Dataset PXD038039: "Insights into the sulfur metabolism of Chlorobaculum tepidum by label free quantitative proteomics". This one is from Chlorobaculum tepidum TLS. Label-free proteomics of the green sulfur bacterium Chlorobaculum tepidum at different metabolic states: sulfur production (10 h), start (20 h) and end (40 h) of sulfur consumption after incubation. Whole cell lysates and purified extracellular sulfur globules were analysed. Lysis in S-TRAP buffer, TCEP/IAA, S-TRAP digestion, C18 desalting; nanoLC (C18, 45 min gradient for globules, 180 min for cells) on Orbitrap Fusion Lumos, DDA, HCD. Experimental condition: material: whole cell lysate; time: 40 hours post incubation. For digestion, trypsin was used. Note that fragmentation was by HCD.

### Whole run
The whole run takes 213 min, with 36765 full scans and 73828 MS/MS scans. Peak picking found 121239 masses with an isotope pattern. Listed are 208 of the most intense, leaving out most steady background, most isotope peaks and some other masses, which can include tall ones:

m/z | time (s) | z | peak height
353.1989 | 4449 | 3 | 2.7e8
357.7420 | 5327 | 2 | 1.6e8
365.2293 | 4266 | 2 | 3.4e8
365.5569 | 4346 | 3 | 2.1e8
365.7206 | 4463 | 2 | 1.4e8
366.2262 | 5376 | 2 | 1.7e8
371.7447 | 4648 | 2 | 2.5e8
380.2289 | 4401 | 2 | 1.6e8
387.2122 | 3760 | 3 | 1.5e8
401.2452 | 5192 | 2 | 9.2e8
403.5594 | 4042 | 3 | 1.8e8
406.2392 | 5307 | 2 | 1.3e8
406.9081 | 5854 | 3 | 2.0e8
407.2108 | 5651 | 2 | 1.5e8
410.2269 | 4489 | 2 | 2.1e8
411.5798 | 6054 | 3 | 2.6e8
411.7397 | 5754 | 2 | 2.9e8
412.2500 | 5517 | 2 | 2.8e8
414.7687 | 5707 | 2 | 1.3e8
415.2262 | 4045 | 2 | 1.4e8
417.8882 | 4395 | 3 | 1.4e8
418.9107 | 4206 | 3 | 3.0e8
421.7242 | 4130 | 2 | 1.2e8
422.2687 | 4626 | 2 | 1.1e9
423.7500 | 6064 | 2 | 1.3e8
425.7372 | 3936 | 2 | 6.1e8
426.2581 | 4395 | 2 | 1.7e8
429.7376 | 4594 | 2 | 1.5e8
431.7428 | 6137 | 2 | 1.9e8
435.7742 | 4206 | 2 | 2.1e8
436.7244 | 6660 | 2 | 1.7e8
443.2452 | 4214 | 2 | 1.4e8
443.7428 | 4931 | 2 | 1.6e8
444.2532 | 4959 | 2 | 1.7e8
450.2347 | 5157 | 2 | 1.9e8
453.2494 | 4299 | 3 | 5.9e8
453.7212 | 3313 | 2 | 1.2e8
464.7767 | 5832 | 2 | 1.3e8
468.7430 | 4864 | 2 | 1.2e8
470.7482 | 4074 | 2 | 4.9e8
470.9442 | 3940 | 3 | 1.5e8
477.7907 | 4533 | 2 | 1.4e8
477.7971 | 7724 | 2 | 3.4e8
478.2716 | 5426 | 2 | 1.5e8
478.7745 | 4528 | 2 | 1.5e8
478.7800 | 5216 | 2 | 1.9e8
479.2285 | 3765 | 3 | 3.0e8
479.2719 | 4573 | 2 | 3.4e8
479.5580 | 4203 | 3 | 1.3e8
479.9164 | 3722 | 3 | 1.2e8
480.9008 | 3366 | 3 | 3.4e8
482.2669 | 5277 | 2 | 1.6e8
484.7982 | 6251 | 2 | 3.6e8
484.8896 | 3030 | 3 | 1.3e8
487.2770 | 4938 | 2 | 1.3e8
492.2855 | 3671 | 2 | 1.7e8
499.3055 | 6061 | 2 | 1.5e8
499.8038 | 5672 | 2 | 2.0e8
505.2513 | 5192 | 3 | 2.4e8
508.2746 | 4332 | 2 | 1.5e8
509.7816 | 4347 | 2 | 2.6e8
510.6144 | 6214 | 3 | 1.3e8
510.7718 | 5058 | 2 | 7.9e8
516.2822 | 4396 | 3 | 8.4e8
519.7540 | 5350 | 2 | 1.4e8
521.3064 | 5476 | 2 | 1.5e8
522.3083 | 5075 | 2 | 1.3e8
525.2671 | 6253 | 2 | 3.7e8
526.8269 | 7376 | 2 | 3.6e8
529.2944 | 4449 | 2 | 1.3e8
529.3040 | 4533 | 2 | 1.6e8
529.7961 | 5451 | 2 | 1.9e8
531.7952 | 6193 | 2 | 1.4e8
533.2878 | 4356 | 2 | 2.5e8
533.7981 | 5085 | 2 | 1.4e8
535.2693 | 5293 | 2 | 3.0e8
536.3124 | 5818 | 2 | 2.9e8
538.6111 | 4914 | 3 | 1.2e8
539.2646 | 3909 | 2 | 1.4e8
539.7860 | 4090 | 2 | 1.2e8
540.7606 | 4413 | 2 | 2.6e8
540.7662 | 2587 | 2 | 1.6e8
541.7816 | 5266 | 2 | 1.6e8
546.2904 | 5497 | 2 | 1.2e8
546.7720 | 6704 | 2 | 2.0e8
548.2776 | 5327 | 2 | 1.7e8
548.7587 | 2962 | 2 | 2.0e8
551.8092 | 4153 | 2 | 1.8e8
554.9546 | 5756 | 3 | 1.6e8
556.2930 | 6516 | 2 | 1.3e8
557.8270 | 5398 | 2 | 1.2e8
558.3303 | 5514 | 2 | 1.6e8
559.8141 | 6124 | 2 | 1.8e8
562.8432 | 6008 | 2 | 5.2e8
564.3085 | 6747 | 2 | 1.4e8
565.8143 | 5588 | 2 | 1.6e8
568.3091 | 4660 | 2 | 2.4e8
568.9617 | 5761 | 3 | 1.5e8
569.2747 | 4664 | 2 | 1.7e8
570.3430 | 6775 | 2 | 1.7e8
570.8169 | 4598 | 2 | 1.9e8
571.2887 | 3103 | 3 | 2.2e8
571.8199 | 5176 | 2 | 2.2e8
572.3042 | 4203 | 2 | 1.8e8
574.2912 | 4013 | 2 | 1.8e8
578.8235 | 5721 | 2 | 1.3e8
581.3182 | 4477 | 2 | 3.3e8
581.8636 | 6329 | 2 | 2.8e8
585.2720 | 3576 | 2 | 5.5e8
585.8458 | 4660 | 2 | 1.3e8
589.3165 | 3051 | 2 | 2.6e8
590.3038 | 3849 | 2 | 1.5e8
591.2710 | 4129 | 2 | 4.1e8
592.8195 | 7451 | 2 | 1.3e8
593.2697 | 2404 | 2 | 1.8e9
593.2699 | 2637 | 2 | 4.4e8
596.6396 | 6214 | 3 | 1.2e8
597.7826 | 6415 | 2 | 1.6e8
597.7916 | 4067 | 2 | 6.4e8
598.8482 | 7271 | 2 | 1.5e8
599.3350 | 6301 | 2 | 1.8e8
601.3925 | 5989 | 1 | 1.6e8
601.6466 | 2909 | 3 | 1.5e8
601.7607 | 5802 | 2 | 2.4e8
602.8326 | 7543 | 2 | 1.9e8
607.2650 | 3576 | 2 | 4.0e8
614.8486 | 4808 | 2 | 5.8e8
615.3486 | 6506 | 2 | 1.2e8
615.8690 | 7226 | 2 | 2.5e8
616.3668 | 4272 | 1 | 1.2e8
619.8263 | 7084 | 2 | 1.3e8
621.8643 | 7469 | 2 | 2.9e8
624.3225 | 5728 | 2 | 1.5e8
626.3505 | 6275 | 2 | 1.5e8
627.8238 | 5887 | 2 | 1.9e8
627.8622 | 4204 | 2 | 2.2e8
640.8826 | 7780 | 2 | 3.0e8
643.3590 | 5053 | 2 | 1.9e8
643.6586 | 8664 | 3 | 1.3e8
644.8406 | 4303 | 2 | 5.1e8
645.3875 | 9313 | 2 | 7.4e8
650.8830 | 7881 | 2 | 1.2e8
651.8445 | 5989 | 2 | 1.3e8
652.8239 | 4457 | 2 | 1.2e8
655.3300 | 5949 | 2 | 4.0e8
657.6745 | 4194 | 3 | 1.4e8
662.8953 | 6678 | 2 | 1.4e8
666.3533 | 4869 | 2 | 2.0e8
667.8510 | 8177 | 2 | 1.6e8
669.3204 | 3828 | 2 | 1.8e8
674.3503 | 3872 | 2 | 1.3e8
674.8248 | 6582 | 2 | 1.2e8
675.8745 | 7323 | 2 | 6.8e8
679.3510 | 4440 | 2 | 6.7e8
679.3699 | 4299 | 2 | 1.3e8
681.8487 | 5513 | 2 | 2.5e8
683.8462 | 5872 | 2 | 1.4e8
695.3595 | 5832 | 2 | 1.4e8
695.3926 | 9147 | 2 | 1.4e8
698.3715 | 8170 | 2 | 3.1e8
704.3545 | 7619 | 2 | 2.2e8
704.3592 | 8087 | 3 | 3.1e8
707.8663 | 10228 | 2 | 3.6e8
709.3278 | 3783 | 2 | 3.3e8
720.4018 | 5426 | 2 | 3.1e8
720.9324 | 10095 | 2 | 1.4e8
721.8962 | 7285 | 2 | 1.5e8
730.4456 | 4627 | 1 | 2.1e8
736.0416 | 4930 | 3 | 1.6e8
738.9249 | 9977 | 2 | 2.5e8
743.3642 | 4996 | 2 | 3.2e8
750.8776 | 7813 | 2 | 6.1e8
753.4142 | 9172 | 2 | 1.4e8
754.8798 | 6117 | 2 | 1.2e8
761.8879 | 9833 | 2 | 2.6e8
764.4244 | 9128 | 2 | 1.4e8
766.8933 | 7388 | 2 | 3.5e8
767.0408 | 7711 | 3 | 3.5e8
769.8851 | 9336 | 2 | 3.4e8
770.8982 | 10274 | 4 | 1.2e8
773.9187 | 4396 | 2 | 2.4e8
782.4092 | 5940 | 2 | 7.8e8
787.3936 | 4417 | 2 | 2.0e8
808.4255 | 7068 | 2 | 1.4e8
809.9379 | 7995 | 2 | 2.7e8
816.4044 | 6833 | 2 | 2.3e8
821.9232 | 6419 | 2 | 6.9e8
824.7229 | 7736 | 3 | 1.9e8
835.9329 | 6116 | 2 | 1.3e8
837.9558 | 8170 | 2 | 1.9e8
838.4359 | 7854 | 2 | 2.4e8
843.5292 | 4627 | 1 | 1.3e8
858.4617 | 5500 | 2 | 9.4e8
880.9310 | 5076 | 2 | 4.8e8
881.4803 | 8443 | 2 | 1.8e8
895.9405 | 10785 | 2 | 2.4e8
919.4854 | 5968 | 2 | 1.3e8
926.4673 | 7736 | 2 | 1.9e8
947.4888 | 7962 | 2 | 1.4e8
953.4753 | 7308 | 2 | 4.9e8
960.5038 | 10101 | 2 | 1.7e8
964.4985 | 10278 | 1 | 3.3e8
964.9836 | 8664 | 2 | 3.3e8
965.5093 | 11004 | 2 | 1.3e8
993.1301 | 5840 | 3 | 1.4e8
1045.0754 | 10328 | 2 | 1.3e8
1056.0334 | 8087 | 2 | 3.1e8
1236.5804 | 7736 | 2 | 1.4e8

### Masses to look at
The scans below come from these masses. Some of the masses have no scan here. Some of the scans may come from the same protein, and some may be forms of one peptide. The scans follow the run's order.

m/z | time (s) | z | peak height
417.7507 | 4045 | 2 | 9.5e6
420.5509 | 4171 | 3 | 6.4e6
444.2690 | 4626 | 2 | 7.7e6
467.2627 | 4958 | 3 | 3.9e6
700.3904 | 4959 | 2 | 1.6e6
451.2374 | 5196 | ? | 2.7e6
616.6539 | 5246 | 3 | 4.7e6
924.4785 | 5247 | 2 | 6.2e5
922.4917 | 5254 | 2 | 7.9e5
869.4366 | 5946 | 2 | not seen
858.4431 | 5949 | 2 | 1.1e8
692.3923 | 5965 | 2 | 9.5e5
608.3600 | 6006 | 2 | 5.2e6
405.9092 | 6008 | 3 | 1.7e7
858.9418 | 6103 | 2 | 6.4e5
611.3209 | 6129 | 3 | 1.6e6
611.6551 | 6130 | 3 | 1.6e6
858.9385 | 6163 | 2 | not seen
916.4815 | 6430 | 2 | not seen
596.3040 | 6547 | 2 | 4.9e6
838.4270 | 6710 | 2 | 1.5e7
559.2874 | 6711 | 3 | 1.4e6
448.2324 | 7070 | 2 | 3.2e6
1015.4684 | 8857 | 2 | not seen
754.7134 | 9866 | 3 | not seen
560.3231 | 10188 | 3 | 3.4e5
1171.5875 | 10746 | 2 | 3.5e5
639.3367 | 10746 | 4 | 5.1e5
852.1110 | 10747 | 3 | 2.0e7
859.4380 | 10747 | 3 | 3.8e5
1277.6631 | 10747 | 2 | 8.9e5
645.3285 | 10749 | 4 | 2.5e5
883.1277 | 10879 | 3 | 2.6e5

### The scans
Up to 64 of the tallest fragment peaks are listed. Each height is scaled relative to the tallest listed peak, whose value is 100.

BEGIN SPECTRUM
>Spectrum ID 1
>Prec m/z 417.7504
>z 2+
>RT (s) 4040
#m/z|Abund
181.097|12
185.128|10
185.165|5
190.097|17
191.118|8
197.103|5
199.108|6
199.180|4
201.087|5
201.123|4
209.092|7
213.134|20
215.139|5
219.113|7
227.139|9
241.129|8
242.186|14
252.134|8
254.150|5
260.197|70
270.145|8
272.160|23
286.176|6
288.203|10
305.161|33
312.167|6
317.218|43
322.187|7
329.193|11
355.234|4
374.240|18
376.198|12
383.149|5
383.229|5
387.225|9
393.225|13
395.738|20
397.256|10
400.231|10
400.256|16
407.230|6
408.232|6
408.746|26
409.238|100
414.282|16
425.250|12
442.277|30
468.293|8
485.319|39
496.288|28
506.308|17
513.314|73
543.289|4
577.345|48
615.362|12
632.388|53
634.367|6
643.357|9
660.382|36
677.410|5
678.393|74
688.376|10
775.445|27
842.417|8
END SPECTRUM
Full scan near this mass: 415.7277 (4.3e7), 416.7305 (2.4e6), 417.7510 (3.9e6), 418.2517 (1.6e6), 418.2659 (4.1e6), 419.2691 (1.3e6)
Proposed peptide: RTALAFR
Reliability: high, 99%
Fragment assignments:
m/z 185.128: int(AL)
m/z 191.118: int(AF-28)
m/z 219.113: int(AF)
m/z 241.129: b2-17
m/z 286.176: int(TAL)
m/z 305.161: y2-17
m/z 312.167: b3-17
m/z 322.187: y2
m/z 329.193: b3
m/z 376.198: y3-17
m/z 393.225: y3
m/z 408.746: precursor-18^2
m/z 409.238: precursor-17^2
m/z 414.282: a4
m/z 425.250: b4-17
m/z 442.277: b4
m/z 485.319: a5
m/z 496.288: b5-17
m/z 506.308: y4
m/z 513.314: b5
m/z 577.345: y5
m/z 632.388: a6
m/z 643.357: b6-17
m/z 660.382: b6
m/z 678.393: y6

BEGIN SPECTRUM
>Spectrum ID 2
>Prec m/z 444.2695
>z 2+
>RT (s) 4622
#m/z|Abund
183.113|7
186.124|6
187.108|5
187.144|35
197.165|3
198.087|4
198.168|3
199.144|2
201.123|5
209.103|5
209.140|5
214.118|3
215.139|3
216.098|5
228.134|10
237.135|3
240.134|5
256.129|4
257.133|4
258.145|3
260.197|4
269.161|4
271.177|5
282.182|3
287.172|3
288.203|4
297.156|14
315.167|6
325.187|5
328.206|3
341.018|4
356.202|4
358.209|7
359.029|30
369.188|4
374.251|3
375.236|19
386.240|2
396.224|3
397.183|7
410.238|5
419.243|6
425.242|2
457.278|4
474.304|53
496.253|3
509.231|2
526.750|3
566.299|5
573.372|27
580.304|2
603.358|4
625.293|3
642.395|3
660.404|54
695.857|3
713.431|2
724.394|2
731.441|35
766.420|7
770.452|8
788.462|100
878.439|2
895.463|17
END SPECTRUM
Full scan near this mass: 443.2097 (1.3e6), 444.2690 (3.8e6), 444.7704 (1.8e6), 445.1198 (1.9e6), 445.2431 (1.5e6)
Proposed peptide: VGASVVSLR
Reliability: high, 99%
Fragment assignments:
m/z 183.113: int(SL-18)
m/z 187.108: int(SV)
m/z 198.087: int(GAS-18)
m/z 199.144: int(VV)
m/z 201.123: int(SL)
m/z 216.098: int(GAS)
m/z 228.134: b3
m/z 240.134: int(ASV-18)
m/z 258.145: int(ASV)
m/z 271.177: y2-17
m/z 287.172: a4
m/z 288.203: y2
m/z 297.156: b4-18
m/z 315.167: b4
m/z 358.209: y3-17
m/z 375.236: y3
m/z 396.224: b5-18
m/z 457.278: y4-17
m/z 474.304: y4
m/z 573.372: y5
m/z 642.395: y6-18
m/z 660.404: y6
m/z 731.441: y7
m/z 770.452: y8-18
m/z 788.462: y8

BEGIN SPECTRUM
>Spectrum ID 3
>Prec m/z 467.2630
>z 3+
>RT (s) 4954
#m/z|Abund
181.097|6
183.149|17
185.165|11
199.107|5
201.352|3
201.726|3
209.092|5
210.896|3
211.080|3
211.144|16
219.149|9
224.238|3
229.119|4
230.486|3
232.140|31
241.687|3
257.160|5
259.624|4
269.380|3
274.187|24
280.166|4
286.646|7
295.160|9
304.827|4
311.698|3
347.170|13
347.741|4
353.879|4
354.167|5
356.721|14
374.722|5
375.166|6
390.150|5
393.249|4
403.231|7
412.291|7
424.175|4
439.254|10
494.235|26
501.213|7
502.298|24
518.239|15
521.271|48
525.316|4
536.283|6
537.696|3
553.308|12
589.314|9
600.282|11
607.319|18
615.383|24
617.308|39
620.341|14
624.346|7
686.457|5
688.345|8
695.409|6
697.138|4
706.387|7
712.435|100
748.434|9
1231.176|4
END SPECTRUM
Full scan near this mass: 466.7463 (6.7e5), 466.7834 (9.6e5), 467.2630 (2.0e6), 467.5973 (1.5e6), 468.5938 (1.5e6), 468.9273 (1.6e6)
Proposed peptide: KAM(+15.99)GNVAPLVEVR
Reliability: high, 99%
Fragment assignments:
m/z 183.149: int(PL-28)
m/z 211.144: int(PL)
m/z 229.119: int(VE)
m/z 257.160: y2-17
m/z 259.624: b5^2
m/z 274.187: y2
m/z 356.721: y6^2
m/z 403.231: y3
m/z 439.254: int(PLVE)
m/z 501.213: b5-17
m/z 502.298: y4
m/z 518.239: b5
m/z 553.308: b6-64
m/z 589.314: a6
m/z 600.282: b6-17
m/z 615.383: y5
m/z 617.308: b6
m/z 624.346: b7-64
m/z 688.345: b7
m/z 695.409: y6-17
m/z 712.435: y6

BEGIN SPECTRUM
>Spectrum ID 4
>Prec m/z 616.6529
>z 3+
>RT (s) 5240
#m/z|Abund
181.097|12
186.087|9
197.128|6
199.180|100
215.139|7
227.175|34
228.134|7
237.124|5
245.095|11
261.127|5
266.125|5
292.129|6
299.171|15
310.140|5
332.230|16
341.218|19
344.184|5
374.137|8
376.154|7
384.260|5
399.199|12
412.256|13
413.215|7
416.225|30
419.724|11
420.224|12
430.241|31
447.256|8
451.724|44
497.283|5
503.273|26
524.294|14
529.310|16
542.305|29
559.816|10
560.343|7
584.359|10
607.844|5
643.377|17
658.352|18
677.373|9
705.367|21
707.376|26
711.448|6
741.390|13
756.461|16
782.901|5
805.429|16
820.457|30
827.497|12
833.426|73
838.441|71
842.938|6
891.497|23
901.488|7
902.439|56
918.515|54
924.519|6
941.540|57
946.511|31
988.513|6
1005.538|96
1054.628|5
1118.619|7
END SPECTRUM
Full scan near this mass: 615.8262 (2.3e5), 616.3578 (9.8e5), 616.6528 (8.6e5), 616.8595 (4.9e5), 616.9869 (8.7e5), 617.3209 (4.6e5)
Proposed peptide: RVGGATYQIPM(+15.99)EVPASR
Reliability: fairly high, 90%
Fragment assignments:
m/z 186.087: int(GGA)
m/z 344.184: b7-18^2
m/z 374.137: int(PM(+15.99)E)
m/z 376.154: int(M(+15.99)EV)
m/z 413.215: y4-17
m/z 419.724: y8-64^2
m/z 430.241: y4
m/z 451.724: y8^2
m/z 524.294: b6-18
m/z 529.310: y5
m/z 542.305: b6
m/z 658.352: y6
m/z 677.373: a7
m/z 705.367: b7
m/z 741.390: y7-64
m/z 805.429: a8
m/z 833.426: b8
m/z 838.441: y8-64
m/z 902.439: y8
m/z 918.515: a9
m/z 946.511: b9

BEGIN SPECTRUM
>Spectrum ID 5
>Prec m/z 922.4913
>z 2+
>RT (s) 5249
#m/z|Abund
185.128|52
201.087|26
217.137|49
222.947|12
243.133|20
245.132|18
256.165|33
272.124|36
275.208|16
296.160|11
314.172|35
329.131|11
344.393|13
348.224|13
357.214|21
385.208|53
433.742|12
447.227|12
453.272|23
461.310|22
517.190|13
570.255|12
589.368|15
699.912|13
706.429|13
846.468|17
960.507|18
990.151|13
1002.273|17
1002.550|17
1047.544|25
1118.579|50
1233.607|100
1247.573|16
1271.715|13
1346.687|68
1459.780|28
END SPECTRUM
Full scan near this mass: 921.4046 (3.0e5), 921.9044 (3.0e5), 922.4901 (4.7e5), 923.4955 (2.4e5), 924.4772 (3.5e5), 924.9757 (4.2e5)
Proposed peptide: LAAELLDASNEQGASVKK
Reliability: high, 99%
Fragment assignments:
m/z 185.128: b2
m/z 201.087: int(AE)
m/z 243.133: int(EL)
m/z 256.165: b3
m/z 272.124: int(AAE)
m/z 275.208: y2
m/z 296.160: int(AEL-18)
m/z 314.172: int(AEL)
m/z 357.214: a4
m/z 385.208: b4
m/z 461.310: y4
m/z 589.368: y6
m/z 846.468: y8
m/z 960.507: y9
m/z 1047.544: y10
m/z 1118.579: y11
m/z 1233.607: y12
m/z 1346.687: y13
m/z 1459.780: y14

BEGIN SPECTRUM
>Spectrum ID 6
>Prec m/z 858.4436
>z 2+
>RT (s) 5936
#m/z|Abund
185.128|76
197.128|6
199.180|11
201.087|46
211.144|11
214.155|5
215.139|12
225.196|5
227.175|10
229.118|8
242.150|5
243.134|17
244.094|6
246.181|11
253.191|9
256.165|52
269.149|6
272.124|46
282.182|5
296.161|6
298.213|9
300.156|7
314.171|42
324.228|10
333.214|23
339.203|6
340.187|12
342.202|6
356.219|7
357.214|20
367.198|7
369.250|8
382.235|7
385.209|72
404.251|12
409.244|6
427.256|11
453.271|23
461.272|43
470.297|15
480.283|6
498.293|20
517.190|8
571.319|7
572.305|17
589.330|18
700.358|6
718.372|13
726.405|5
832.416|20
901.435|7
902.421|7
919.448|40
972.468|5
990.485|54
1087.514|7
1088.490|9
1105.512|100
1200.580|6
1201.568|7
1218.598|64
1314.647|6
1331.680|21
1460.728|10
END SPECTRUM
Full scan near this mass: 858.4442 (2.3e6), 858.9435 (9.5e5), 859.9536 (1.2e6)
Against scan 5, this peptide measures about 128.10 Da lighter. Recurring here: scan 5's b2, b3 and b4. Shifted by that mass: that scan's y4 to 333.214 (y3 here), y6 to 461.272 (y5 here), y8 to 718.372 (y7 here), y9 to 832.416 (y8 here), y10 to 919.448 (y9 here).
Proposed peptide: LAAELLDASNEQGASVK
Reliability: high, 99%
Fragment assignments:
m/z 185.128: b2
m/z 199.180: int(LL-28)
m/z 201.087: int(AE)
m/z 215.139: int(EL-28)
m/z 227.175: int(LL)
m/z 229.118: int(LD)
m/z 243.134: int(EL)
m/z 244.094: int(NE)
m/z 246.181: y2
m/z 256.165: b3
m/z 272.124: int(AAE)
m/z 296.161: int(AEL-18)
m/z 300.156: int(LDA)
m/z 314.171: int(AEL)
m/z 333.214: y3
m/z 342.202: int(LLD)
m/z 356.219: int(ELL)
m/z 357.214: a4
m/z 367.198: b4-18
m/z 385.209: b4
m/z 404.251: y4
m/z 427.256: int(AELL)
m/z 461.272: y5
m/z 470.297: a5
m/z 480.283: b5-18
m/z 498.293: b5
m/z 571.319: y6-18
m/z 572.305: y6-17
m/z 589.330: y6
m/z 700.358: y7-18
m/z 718.372: y7
m/z 726.405: b7
m/z 832.416: y8
m/z 901.435: y9-18
m/z 902.421: y9-17
m/z 919.448: y9
m/z 972.468: y10-18
m/z 990.485: y10
m/z 1088.490: y11-17
m/z 1105.512: y11
m/z 1200.580: y12-18
m/z 1201.568: y12-17
m/z 1218.598: y12
m/z 1314.647: y13-17
m/z 1331.680: y13
m/z 1460.728: y14

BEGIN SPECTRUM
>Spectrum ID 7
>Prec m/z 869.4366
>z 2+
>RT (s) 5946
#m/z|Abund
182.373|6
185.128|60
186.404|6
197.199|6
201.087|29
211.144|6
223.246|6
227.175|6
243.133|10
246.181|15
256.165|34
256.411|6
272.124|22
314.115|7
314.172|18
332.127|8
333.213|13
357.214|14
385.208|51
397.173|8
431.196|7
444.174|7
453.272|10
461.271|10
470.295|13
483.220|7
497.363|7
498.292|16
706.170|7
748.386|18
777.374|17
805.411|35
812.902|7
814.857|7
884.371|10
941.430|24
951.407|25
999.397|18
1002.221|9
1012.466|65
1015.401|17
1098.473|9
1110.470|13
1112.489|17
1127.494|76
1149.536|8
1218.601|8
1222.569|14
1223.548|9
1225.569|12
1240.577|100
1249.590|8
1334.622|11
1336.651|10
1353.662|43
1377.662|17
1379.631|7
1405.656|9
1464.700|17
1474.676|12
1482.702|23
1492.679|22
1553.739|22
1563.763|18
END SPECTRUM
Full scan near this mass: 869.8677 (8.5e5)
Relative to scan 6, this peptide measures about 21.99 Da heavier. The peaks in common include that scan's b2, b3, b4, b5, y2, y3 and y5. Moved by the same mass: scan 6's y9 to 941.430, y10 to 1012.466, y11 to 1127.494, y12 to 1240.577, y13 to 1353.662.
Proposed peptide: LAAELLDASNEQGASVK with a sodium ion in place of a proton (+21.982 Da); the site is not settled
Reliability: fairly high, 90%
Fragment assignments:
m/z 185.128: b2
m/z 201.087: int(AE)
m/z 227.175: int(LL)
m/z 243.133: int(EL)
m/z 246.181: y2
m/z 256.165: b3
m/z 272.124: int(AAE)
m/z 314.172: int(AEL)
m/z 333.213: y3
m/z 357.214: a4
m/z 385.208: b4
m/z 461.271: y5
m/z 470.295: a5
m/z 498.292: b5
m/z 777.374: y15^2
m/z 941.430: y9
m/z 1012.466: y10
m/z 1110.470: y11-17
m/z 1127.494: y11
m/z 1149.536: b11
m/z 1222.569: y12-18
m/z 1223.548: y12-17
m/z 1240.577: y12
m/z 1334.622: b13
m/z 1353.662: y13
m/z 1377.662: a14
m/z 1405.656: b14
m/z 1464.700: y14-18
m/z 1474.676: b15-18
m/z 1482.702: y14
m/z 1492.679: b15
m/z 1553.739: y15

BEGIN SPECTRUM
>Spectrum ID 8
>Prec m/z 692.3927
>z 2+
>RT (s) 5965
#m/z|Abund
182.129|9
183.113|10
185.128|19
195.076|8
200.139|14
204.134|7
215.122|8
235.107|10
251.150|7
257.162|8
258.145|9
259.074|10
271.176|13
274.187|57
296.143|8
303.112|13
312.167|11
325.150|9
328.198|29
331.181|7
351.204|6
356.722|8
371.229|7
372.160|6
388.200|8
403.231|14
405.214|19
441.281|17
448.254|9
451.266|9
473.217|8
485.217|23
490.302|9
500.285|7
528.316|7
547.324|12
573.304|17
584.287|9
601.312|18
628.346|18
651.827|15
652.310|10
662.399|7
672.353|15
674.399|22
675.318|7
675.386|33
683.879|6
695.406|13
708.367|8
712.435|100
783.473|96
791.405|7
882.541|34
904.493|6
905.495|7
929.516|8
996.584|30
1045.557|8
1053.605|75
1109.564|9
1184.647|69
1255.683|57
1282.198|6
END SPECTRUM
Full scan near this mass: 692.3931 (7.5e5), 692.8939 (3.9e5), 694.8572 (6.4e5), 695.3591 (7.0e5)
Against scan 3, the neutral mass is about 16.00 Da lighter. Shared peaks include scan 3's y2, y3, y6 and y6^2. Shifted by that mass: that scan's b6 to 601.312, b7 to 672.353.
Proposed peptide: KAMGNVAPLVEVR
Reliability: high, 99%
Fragment assignments:
m/z 182.129: b2-18
m/z 183.113: b2-17
m/z 200.139: b2
m/z 257.162: y2-17
m/z 274.187: y2
m/z 303.112: int(MGN)
m/z 331.181: b3
m/z 356.722: y6^2
m/z 388.200: b4
m/z 403.231: y3
m/z 485.217: b5-17
m/z 584.287: b6-17
m/z 601.312: b6
m/z 628.346: y12^2
m/z 672.353: b7
m/z 683.879: precursor-17^2
m/z 695.406: y6-17
m/z 712.435: y6
m/z 783.473: y7
m/z 882.541: y8
m/z 996.584: y9
m/z 1053.605: y10
m/z 1184.647: y11
m/z 1255.683: y12

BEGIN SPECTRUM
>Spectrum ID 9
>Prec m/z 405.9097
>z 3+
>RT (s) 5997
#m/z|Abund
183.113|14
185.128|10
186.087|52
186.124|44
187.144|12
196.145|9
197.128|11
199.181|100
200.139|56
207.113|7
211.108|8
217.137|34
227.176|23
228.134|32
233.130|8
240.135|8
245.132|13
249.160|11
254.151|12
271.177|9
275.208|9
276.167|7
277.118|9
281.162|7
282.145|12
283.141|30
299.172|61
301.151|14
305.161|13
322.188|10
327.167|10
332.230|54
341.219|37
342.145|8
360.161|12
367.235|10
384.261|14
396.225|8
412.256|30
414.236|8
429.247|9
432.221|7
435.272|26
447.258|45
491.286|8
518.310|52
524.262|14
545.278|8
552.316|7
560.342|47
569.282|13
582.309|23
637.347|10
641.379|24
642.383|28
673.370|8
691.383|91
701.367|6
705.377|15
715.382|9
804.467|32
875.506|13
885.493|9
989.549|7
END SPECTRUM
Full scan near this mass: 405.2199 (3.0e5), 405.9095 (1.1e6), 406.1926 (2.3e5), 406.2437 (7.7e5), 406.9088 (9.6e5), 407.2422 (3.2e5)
Proposed peptide: LINAIMLDGKK
Reliability: high, 99%
Fragment assignments:
m/z 199.181: a2
m/z 227.176: b2
m/z 275.208: y2
m/z 299.172: int(INA)
m/z 301.151: int(DGK)
m/z 332.230: y3
m/z 341.219: b3
m/z 360.161: int(MLD)
m/z 384.261: a4
m/z 412.256: b4
m/z 414.236: int(LDGK)
m/z 429.247: y4-18
m/z 447.258: y4
m/z 560.342: y5
m/z 673.370: y6-18
m/z 691.383: y6
m/z 804.467: y7
m/z 875.506: y8
m/z 989.549: y9

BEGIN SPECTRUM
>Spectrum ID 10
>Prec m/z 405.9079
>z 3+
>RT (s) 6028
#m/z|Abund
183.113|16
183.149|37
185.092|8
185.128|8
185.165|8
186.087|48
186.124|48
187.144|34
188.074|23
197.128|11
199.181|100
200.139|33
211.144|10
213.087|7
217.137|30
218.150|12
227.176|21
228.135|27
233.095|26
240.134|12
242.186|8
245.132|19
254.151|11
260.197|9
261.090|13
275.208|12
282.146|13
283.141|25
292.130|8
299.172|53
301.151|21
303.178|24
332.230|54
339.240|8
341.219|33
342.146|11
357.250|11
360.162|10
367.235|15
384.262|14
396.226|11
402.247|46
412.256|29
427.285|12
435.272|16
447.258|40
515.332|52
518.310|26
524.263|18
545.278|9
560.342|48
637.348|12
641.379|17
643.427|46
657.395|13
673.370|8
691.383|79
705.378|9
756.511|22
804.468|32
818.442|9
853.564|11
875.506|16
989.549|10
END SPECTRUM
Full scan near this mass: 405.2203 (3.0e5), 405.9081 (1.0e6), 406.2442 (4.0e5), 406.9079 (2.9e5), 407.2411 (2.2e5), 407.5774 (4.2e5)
The same precursor as scan 9. The peaks in common include scan 9's y2, y3, y4, y5, y6, y7, y8 and y9.
Proposed peptide: LINAIMLDGKK
Reliability: high, 99%
Fragment assignments:
m/z 199.181: a2
m/z 227.176: b2
m/z 275.208: y2
m/z 299.172: int(INA)
m/z 301.151: int(DGK)
m/z 332.230: y3
m/z 341.219: b3
m/z 360.162: int(MLD)
m/z 384.262: a4
m/z 412.256: b4
m/z 447.258: y4
m/z 560.342: y5
m/z 673.370: y6-18
m/z 691.383: y6
m/z 804.468: y7
m/z 875.506: y8
m/z 989.549: y9
Likely co-fragmented peptide: METPIKIVAGR [z=3] - b2 261.090, y3 303.178, y4 402.247, y5 515.332, y6 643.427, y7 756.511, y8 853.564

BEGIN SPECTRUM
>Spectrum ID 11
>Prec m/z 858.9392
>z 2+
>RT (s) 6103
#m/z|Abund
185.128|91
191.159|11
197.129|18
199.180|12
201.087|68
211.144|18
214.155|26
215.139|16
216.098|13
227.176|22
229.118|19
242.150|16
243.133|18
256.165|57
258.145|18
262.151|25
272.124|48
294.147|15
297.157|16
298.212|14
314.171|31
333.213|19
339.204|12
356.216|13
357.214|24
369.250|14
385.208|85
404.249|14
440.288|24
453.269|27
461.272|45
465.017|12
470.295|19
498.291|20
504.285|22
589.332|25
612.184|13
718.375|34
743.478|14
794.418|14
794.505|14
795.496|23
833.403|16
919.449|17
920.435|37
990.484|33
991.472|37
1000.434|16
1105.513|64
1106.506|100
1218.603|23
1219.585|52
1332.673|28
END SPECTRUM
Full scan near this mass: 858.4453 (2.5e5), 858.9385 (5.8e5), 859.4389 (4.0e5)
Relative to scan 6, the neutral mass is about 0.99 Da heavier. Recurring here: scan 6's b3, b4, b5, y3, y4, y5, y6 and y7. Moved by the same mass: scan 6's y8 to 833.403, y9 to 920.435, y10 to 991.472, y11 to 1106.506, y12 to 1219.585.
Proposed peptide: LAAELLDASN(+0.98)EQGASVK
Reliability: high, 99%
Fragment assignments:
m/z 185.128: b2
m/z 199.180: int(LL-28)
m/z 201.087: int(AE)
m/z 215.139: int(EL-28)
m/z 216.098: int(GAS)
m/z 227.176: int(LL)
m/z 229.118: int(LD)
m/z 243.133: int(EL)
m/z 256.165: b3
m/z 258.145: int(ASV)
m/z 272.124: int(AAE)
m/z 314.171: int(AEL)
m/z 333.213: y3
m/z 356.216: int(ELL)
m/z 357.214: a4
m/z 385.208: b4
m/z 404.249: y4
m/z 461.272: y5
m/z 470.295: a5
m/z 498.291: b5
m/z 589.332: y6
m/z 718.375: y7
m/z 833.403: y8
m/z 920.435: y9
m/z 991.472: y10
m/z 1106.506: y11
m/z 1219.585: y12
m/z 1332.673: y13

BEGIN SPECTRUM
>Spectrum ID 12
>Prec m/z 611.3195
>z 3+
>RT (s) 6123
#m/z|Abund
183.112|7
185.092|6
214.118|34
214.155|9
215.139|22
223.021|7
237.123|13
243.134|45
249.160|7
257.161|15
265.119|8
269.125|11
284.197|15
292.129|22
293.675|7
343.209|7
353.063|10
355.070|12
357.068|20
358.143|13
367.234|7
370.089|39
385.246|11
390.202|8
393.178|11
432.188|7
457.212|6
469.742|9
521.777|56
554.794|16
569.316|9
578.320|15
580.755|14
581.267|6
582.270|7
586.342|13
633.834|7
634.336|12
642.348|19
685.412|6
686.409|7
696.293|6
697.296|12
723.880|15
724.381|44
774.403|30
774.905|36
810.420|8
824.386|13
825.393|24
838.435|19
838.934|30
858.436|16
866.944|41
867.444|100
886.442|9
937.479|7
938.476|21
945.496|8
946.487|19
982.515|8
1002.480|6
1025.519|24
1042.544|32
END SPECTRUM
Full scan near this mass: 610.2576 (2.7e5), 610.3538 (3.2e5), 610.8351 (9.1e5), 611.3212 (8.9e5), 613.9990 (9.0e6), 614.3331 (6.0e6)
Proposed peptide: VGGATYQIPMEVPASRR
Reliability: high, 99%
Fragment assignments:
m/z 214.118: b3
m/z 293.675: y5^2
m/z 343.209: y6^2
m/z 358.143: int(PME)
m/z 393.178: int(TYQ)
m/z 457.212: int(PMEV)
m/z 521.777: y9^2
m/z 569.316: y5-17
m/z 578.320: y10^2
m/z 586.342: y5
m/z 633.834: y11-17^2
m/z 642.348: y11^2
m/z 685.412: y6
m/z 723.880: y12^2
m/z 774.403: y13^2
m/z 774.905: y13^2 isotope
m/z 838.435: y15^2
m/z 838.934: y15^2 isotope
m/z 858.436: y16-17^2
m/z 866.944: y16^2
m/z 945.496: y8
m/z 1025.519: y9-17
m/z 1042.544: y9

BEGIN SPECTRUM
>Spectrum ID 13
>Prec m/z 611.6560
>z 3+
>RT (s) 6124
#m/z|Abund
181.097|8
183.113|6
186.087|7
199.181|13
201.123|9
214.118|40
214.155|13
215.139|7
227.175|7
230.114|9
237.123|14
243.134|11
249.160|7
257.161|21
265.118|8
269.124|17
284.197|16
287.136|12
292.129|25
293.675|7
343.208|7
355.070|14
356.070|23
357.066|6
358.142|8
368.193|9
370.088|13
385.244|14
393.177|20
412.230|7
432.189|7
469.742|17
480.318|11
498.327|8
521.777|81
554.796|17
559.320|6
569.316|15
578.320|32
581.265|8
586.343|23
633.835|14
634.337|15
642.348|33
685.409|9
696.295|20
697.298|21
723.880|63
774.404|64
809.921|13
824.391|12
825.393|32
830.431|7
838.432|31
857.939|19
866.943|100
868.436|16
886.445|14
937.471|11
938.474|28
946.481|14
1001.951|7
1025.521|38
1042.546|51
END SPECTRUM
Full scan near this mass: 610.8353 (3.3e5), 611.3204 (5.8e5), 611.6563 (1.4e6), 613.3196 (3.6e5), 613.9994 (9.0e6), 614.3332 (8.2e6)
Proposed peptide: VGGATYQIPMEVPASRR picked at isotope +1
Reliability: high, 99%
Fragment assignments:
m/z 186.087: int(GGA)
m/z 214.118: b3
m/z 230.114: int(GAT)
m/z 237.123: int(TY-28)
m/z 265.118: int(TY)
m/z 287.136: int(GGAT)
m/z 292.129: int(YQ)
m/z 293.675: y5^2
m/z 343.208: y6^2
m/z 358.142: int(PME)
m/z 368.193: b5-18
m/z 393.177: int(TYQ)
m/z 412.230: int(PASR)
m/z 521.777: y9^2
m/z 569.316: y5-17
m/z 578.320: y10^2
m/z 586.343: y5
m/z 633.835: y11-17^2
m/z 634.337: y11-17^2 isotope
m/z 642.348: y11^2
m/z 685.409: y6
m/z 723.880: y12^2
m/z 774.404: y13^2
m/z 809.921: y14^2
m/z 838.432: y15^2
m/z 857.939: y16-18^2
m/z 866.943: y16^2
m/z 1025.521: y9-17
m/z 1042.546: y9

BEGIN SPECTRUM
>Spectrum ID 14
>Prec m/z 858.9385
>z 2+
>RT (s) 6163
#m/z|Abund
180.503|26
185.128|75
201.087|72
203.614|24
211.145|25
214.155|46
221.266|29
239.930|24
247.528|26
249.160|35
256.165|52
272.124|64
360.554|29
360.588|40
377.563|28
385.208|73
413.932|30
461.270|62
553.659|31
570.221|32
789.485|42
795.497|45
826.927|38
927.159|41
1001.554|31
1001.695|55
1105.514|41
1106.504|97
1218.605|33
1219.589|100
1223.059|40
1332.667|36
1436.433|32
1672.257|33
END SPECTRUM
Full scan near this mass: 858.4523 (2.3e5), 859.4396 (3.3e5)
The same precursor as scan 11. The peaks in common include scan 11's b2, b3, b4, y5, y11, y12 and y13.
Proposed peptide: LAAELLDASN(+0.98)EQGASVK
Reliability: low, 60%
Next best: LAAELLDASNEQ(+0.98)GASVK [very low, 20%]; anything else [very low, 20%]
Fragment assignments for the first candidate:
m/z 185.128: b2
m/z 256.165: b3
m/z 272.124: int(AAE)
m/z 385.208: b4
m/z 461.270: y5
m/z 1106.504: y11
m/z 1219.589: y12
m/z 1332.667: y13

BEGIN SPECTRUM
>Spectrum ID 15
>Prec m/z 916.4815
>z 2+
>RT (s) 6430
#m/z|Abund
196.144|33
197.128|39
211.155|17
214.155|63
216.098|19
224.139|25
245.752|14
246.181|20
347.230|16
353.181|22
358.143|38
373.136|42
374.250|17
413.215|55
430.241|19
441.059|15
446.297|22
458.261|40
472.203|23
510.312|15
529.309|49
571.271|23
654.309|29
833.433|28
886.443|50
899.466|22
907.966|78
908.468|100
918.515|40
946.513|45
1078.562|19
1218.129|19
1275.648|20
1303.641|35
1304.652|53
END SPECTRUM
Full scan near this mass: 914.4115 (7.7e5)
Relative to scan 4, this peptide measures about 15.99 Da lighter. Shared peaks include that scan's b8, b9, y4 and y5. Moved by the same mass: that scan's y8 to 886.443.
Proposed peptide: RVGGATYQIPMEVPASR
Reliability: fairly high, 90%
Fragment assignments:
m/z 358.143: int(PME)
m/z 413.215: y4-17
m/z 430.241: y4
m/z 529.309: y5
m/z 833.433: b8
m/z 886.443: y8
m/z 907.966: precursor-17^2
m/z 908.468: precursor-17^2 isotope
m/z 918.515: a9
m/z 946.513: b9
m/z 1275.648: a12
m/z 1303.641: b12
m/z 1304.652: b12 isotope

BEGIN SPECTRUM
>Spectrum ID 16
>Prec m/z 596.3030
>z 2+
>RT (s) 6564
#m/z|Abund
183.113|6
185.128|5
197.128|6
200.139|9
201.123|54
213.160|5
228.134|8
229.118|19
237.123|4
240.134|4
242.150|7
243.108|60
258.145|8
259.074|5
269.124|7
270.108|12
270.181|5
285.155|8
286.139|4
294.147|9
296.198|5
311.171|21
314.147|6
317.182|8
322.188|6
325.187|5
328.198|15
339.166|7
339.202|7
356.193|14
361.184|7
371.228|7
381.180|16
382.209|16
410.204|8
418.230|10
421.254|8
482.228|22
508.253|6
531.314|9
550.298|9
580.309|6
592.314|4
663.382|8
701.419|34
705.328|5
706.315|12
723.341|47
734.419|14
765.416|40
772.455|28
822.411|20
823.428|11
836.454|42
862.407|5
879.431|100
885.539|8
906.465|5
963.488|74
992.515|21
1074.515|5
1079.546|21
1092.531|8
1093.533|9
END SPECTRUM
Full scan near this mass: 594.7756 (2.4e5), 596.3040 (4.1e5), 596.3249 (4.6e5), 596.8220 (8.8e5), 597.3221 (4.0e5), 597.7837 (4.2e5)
Proposed peptide: VEGGDALEVFR
Reliability: high, 99%
Fragment assignments:
m/z 201.123: a2
m/z 229.118: b2
m/z 258.145: a3
m/z 286.139: b3
m/z 322.188: y2
m/z 421.254: y3
m/z 550.298: y4
m/z 663.382: y5
m/z 734.419: y6
m/z 906.465: y8
m/z 963.488: y9
m/z 1074.515: y10-18
m/z 1092.531: y10
m/z 1093.533: y10 isotope
Likely co-fragmented peptide: LSIGVQSFADR [z=2] - y3 361.184, b4 371.228, y4 508.253, y6 723.341, y7 822.411, y8 879.431, y9 992.515, y10 1079.546

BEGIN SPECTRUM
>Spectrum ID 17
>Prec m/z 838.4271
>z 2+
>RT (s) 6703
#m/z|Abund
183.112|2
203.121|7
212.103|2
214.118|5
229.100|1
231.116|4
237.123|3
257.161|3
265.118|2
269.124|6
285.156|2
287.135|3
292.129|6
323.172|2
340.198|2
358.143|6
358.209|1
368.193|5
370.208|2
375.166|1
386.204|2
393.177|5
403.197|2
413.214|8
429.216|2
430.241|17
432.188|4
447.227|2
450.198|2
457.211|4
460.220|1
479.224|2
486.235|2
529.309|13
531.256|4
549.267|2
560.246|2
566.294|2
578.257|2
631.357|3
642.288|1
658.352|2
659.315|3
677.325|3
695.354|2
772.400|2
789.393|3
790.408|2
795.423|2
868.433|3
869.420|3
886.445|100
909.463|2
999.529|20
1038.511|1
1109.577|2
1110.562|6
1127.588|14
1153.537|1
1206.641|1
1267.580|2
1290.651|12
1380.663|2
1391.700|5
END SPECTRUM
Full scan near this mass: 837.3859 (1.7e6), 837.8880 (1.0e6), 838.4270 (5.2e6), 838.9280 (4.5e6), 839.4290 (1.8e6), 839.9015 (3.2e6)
Against scan 12, the neutral mass is about 156.10 Da lighter. Shared peaks include scan 12's b3. Shifted by that mass: scan 12's y5 to 430.241 (y4 here), y6 to 529.309 (y5 here), y8 to 789.393 (y7 here), y9 to 886.445 (y8 here).
Proposed peptide: VGGATYQIPMEVPASR
Reliability: high, 99%
Fragment assignments:
m/z 214.118: b3
m/z 229.100: int(PM)
m/z 237.123: int(TY-28)
m/z 257.161: a4
m/z 265.118: int(TY)
m/z 285.156: b4
m/z 287.135: int(GGAT)
m/z 292.129: int(YQ)
m/z 358.143: int(PME)
m/z 358.209: a5
m/z 368.193: b5-18
m/z 375.166: int(TYQ-18)
m/z 386.204: b5
m/z 393.177: int(TYQ)
m/z 413.214: y4-17
m/z 430.241: y4
m/z 457.211: int(PMEV)
m/z 529.309: y5
m/z 531.256: b6-18
m/z 549.267: b6
m/z 658.352: y6
m/z 659.315: b7-18
m/z 677.325: b7
m/z 772.400: b8-18
m/z 789.393: y7
m/z 790.408: b8
m/z 868.433: y8-18
m/z 869.420: y8-17
m/z 886.445: y8
m/z 999.529: y9
m/z 1109.577: y10-18
m/z 1110.562: y10-17
m/z 1127.588: y10
m/z 1290.651: y11
m/z 1391.700: y12

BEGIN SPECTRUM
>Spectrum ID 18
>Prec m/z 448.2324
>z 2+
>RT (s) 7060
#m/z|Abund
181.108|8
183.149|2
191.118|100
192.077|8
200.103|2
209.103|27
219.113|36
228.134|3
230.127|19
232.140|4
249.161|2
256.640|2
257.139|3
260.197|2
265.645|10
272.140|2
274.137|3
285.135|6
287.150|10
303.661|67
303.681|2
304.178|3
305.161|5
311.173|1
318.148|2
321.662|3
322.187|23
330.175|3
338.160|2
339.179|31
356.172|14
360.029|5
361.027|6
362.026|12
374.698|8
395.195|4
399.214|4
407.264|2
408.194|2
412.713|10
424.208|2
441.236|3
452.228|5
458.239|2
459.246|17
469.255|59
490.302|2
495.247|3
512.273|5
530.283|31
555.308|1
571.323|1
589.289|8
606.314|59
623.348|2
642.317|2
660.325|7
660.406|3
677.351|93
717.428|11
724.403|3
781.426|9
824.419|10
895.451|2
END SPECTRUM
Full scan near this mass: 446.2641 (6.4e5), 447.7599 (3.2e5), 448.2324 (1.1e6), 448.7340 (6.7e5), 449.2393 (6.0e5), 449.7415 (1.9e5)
Proposed peptide: AFAHFRF
Reliability: high, 99%
Fragment assignments:
m/z 181.108: int(AH-28)
m/z 191.118: a2
m/z 209.103: int(AH)
m/z 219.113: b2
m/z 257.139: int(HF-28)
m/z 272.140: b3-18
m/z 285.135: int(HF)
m/z 303.661: y4^2
m/z 304.178: y2-18
m/z 305.161: y2-17
m/z 322.187: y2
m/z 339.179: y5^2
m/z 356.172: int(FAH)
m/z 412.713: y6^2
m/z 441.236: int(HFR)
m/z 452.228: y3-17
m/z 469.255: y3
m/z 512.273: int(AHFR)
m/z 589.289: y4-17
m/z 606.314: y4
m/z 660.325: y5-17
m/z 677.351: y5
m/z 824.419: y6
m/z 895.451: precursor
Likely co-fragmented peptide: IGGIM(+15.99)FLK [z=2] - b3 228.134, y2 260.197, y3 407.264, y6 724.403, y7 781.426

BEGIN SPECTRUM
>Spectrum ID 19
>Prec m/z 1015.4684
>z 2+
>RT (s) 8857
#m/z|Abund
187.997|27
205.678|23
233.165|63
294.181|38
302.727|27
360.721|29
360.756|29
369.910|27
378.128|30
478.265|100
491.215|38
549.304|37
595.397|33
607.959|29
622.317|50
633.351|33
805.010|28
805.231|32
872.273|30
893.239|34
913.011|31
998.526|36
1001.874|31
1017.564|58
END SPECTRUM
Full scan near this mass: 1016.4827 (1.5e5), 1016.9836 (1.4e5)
Proposed peptide: unidentified

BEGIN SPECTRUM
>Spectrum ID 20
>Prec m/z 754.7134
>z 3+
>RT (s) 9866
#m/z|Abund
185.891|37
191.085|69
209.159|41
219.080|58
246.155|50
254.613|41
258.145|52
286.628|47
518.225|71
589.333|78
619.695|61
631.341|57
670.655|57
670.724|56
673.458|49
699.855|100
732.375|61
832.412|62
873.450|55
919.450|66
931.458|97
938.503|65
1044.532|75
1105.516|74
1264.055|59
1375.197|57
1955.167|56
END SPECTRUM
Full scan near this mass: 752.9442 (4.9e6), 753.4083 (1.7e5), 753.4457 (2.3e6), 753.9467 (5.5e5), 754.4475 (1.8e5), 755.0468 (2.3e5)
Compared with scan 6, this peptide measures about 546.25 Da heavier. Shared peaks include that scan's y6, y8, y9 and y11. Shifted by that mass: that scan's b4 to 931.458 (b9 here), b5 to 1044.532 (b10 here).
Proposed peptide: SMAEKLAAELLDASNEQGASVK
Reliability: fairly high, 90%
Fragment assignments:
m/z 191.085: a2
m/z 219.080: b2
m/z 258.145: int(ASV)
m/z 589.333: y6
m/z 832.412: y8
m/z 919.450: y9
m/z 931.458: b9
m/z 1044.532: b10
m/z 1105.516: y11

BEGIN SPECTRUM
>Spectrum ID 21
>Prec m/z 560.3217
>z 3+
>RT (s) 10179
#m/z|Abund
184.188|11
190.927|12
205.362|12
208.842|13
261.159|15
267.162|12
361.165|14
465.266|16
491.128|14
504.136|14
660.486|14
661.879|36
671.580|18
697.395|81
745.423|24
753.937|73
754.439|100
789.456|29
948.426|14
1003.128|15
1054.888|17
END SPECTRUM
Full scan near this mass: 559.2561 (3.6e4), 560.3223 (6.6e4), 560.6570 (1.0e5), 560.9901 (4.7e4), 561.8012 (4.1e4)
Proposed peptide: TALAFRWIKQFAAR
Reliability: fairly high, 90%
Fragment assignments:
m/z 465.266: y11^3
m/z 661.879: y10^2
m/z 697.395: y11^2
m/z 745.423: y12-17^2
m/z 753.937: y12^2
m/z 754.439: y12^2 isotope
m/z 789.456: y13^2

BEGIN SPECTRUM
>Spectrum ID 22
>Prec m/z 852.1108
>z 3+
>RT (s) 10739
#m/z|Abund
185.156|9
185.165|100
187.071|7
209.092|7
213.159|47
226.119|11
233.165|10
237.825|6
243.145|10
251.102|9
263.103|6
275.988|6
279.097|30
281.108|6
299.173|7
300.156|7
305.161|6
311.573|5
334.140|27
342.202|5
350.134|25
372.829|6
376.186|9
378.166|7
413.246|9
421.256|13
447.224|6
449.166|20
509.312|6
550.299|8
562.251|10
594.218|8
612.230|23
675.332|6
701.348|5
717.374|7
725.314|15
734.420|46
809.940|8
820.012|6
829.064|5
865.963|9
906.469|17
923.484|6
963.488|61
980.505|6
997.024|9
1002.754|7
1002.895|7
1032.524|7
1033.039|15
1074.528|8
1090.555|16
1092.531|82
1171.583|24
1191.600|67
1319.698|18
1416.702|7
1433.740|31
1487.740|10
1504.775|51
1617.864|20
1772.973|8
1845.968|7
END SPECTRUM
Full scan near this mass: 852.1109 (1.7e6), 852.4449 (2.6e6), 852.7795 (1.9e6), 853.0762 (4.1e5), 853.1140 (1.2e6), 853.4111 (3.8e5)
Against scan 16, this peptide measures about 1362.72 Da heavier. The peaks in common include that scan's y3, y4, y6, y8, y9 and y10.
Proposed peptide: IVYDAFDIIANKVEGGDALEVFR
Reliability: high, 99%
Fragment assignments:
m/z 185.165: a2
m/z 187.071: int(DA)
m/z 213.159: b2
m/z 243.145: int(NK)
m/z 251.102: int(YD-28)
m/z 263.103: int(FD)
m/z 279.097: int(YD)
m/z 299.173: int(IAN)
m/z 300.156: int(DAL)
m/z 305.161: y2-17
m/z 334.140: int(DAF)
m/z 342.202: int(DII)
m/z 350.134: int(YDA)
m/z 376.186: int(FDI)
m/z 378.166: int(VYD)
m/z 421.256: y3
m/z 447.224: int(AFDI)
m/z 449.166: int(DAFD)
m/z 550.299: y4
m/z 717.374: y13^2
m/z 734.420: y6
m/z 906.469: y8
m/z 923.484: y17^2
m/z 963.488: y9
m/z 997.024: y18^2
m/z 1074.528: y10-18
m/z 1092.531: y10
m/z 1171.583: y21^2
m/z 1191.600: y11
m/z 1319.698: y12
m/z 1416.702: y13-17
m/z 1433.740: y13
m/z 1487.740: y14-17
m/z 1504.775: y14
m/z 1617.864: y15
m/z 1845.968: y17

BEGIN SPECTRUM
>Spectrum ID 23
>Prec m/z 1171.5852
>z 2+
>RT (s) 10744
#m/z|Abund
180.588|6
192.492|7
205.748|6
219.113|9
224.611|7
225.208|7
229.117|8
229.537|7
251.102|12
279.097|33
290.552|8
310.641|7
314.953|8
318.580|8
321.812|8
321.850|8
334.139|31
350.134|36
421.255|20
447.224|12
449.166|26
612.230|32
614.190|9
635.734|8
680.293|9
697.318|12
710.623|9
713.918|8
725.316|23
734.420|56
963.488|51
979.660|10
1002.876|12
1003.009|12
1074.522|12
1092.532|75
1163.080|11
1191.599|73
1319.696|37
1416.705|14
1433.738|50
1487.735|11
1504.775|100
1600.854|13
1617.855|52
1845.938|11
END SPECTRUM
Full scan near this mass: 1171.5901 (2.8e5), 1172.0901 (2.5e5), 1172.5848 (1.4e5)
Relative to scan 22, this peptide measures about 212.15 Da lighter. The two peak together, so the shorter may have broken off the longer in the ion source. Recurring here: that scan's y6, y9, y10, y11, y12, y13, y14 and y15.
Proposed peptide: YDAFDIIANKVEGGDALEVFR
Reliability: high, 99%
Fragment assignments:
m/z 219.113: int(AF)
m/z 229.117: int(DI)
m/z 251.102: a2
m/z 279.097: b2
m/z 334.139: int(DAF)
m/z 350.134: b3
m/z 421.255: y3
m/z 447.224: int(AFDI)
m/z 449.166: int(DAFD)
m/z 612.230: b5
m/z 697.318: a6
m/z 725.316: b6
m/z 734.420: y6
m/z 963.488: y9
m/z 1074.522: y10-18
m/z 1092.532: y10
m/z 1163.080: precursor-17^2
m/z 1191.599: y11
m/z 1319.696: y12
m/z 1416.705: y13-17
m/z 1433.738: y13
m/z 1487.735: y14-17
m/z 1504.775: y14
m/z 1617.855: y15

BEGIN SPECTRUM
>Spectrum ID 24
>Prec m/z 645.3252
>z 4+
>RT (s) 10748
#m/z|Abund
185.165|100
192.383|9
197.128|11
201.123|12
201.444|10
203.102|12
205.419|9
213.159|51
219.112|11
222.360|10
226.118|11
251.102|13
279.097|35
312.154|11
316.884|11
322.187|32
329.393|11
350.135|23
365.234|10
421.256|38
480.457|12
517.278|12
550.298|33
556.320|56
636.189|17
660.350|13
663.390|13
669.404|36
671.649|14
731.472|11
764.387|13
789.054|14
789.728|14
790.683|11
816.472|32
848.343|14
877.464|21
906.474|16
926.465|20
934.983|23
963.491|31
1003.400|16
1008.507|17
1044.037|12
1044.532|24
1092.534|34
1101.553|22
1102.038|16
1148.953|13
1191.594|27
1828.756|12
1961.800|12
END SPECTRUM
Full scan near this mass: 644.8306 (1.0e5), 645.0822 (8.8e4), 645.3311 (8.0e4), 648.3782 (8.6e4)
Compared with scan 22, this peptide measures about 23.96 Da heavier. Recurring here: scan 22's b2, y3, y4, y8, y9, y10 and y11.
Proposed peptide: IVYDAFDIIANKVEGGDALEVFR and an aluminium ion in place of three protons (+23.958 Da), position not fixed by the fragments
Reliability: fairly high, 90%
Fragment assignments:
m/z 185.165: a2
m/z 213.159: b2
m/z 219.112: int(AF)
m/z 251.102: int(YD-28)
m/z 279.097: int(YD)
m/z 322.187: y2
m/z 350.135: int(YDA)
m/z 421.256: y3
m/z 550.298: y4
m/z 660.350: y12^2
m/z 663.390: y5
m/z 848.343: b7
m/z 906.474: y8
m/z 926.465: y17-18^2
m/z 963.491: y9
m/z 1044.532: y19^2
m/z 1092.534: y10
m/z 1102.038: y20^2
m/z 1191.594: y11

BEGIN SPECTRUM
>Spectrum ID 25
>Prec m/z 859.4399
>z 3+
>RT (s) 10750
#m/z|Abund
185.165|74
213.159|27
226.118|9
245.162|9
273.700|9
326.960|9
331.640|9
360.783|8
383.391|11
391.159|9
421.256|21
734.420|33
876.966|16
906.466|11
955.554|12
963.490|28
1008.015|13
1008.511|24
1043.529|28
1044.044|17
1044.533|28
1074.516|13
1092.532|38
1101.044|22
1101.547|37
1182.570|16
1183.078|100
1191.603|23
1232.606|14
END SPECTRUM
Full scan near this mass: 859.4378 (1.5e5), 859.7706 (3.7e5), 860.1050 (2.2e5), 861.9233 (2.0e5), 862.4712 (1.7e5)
Proposed peptide: IVYDAFDIIANKVEGGDALEVFR with a sodium ion in place of a proton (+21.982 Da) (unlocalised)
Reliability: low, 40%
Next best: anything else [low, 60%]
Fragment assignments:
m/z 185.165: a2
m/z 213.159: b2
m/z 421.256: y3
m/z 734.420: y6
m/z 906.466: y8
m/z 963.490: y9
m/z 1008.015: y18^2
m/z 1008.511: y18^2 isotope
m/z 1043.529: y19^2
m/z 1074.516: y10-18
m/z 1092.532: y10
m/z 1101.044: y20^2
m/z 1101.547: y20^2 isotope
m/z 1182.570: y21^2
m/z 1191.603: y11

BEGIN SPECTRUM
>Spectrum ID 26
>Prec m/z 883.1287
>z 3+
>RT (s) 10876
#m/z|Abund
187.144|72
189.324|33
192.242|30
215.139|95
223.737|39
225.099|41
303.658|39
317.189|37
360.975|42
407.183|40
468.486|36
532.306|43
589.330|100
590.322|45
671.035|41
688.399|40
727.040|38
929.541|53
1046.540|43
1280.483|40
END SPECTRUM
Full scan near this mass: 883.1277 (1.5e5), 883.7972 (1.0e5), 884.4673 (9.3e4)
Proposed peptide: TIFEVLEDEGIETELIQVGGTNIK
Reliability: fairly high, 90%
Fragment assignments:
m/z 187.144: a2
m/z 215.139: b2
m/z 532.306: y5
m/z 589.330: y6
m/z 590.322: b5
m/z 688.399: y7
m/z 929.541: y9

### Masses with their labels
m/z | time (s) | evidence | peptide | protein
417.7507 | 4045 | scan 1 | RTALAFR | rpsG
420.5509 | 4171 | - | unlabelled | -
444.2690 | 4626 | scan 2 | VGASVVSLR | NADPH-dependent FMN reductase-like domain-containing protein (Q8KCW0)
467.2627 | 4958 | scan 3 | KAM(+15.99)GNVAPLVEVR | rpsG
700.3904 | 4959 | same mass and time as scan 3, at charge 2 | KAM(+15.99)GNVAPLVEVR | rpsG
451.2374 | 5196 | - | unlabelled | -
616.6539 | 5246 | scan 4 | RVGGATYQIPM(+15.99)EVPASR | rpsG
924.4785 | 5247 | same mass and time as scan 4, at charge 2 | RVGGATYQIPM(+15.99)EVPASR | rpsG
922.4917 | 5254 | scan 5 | LAAELLDASNEQGASVKK | rpsG
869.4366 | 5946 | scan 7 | LAAELLDASNEQGASVK and a sodium ion in place of a proton (+21.982 Da), position not fixed by the fragments | rpsG
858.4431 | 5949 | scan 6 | LAAELLDASNEQGASVK | rpsG
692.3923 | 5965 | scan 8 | KAMGNVAPLVEVR | rpsG
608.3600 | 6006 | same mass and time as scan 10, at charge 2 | LINAIMLDGKK | rpsG
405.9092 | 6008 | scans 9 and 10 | LINAIMLDGKK | rpsG
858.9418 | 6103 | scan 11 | LAAELLDASN(+0.98)EQGASVK | rpsG
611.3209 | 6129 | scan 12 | VGGATYQIPMEVPASRR | rpsG
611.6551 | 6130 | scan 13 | VGGATYQIPMEVPASRR picked at isotope +1 | rpsG
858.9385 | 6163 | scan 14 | LAAELLDASN(+0.98)EQGASVK (uncertain) | rpsG, if the peptide is right
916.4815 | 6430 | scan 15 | RVGGATYQIPMEVPASR | rpsG
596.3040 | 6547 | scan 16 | VEGGDALEVFR | rpsG
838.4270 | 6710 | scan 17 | VGGATYQIPMEVPASR | rpsG
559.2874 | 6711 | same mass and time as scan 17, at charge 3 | VGGATYQIPMEVPASR | rpsG
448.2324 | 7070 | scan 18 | AFAHFRF | rpsG
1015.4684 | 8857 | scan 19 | unlabelled | -
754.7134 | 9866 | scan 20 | SMAEKLAAELLDASNEQGASVK | rpsG
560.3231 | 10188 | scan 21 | TALAFRWIKQFAAR | rpsG
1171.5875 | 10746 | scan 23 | YDAFDIIANKVEGGDALEVFR | rpsG
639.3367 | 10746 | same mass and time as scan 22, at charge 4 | IVYDAFDIIANKVEGGDALEVFR | rpsG
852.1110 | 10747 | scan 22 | IVYDAFDIIANKVEGGDALEVFR | rpsG
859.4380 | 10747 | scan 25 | IVYDAFDIIANKVEGGDALEVFR with a sodium ion in place of a proton (+21.982 Da); the site is not settled (only a guess) | rpsG, if the peptide is right
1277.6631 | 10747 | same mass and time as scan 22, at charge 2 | IVYDAFDIIANKVEGGDALEVFR | rpsG
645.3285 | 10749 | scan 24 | IVYDAFDIIANKVEGGDALEVFR with an aluminium ion in place of three protons (+23.958 Da); the site is not settled | rpsG
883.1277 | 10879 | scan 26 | TIFEVLEDEGIETELIQVGGTNIK | NADPH-dependent FMN reductase-like domain-containing protein (Q8KCW0)

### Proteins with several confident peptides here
- Scans 1, 3, 4, 5, 6, 7, 8, 9, 10, 11, 12, 13, 15, 16, 17, 18, 20, 21, 22, 23 and 24: 14 peptides of Small ribosomal subunit protein uS7 (rpsG, P59060). These scans cover residues 25-35, 41-76, 79-110, 115-137 and 150-156 of its 156 residues. Scans 14 and 25 may belong here too.
- Scans 2 and 26: 2 peptides of NADPH-dependent FMN reductase-like domain-containing protein (CT1300, Q8KCW0). These scans cover residues 22-45 and 118-126 of its 192 residues.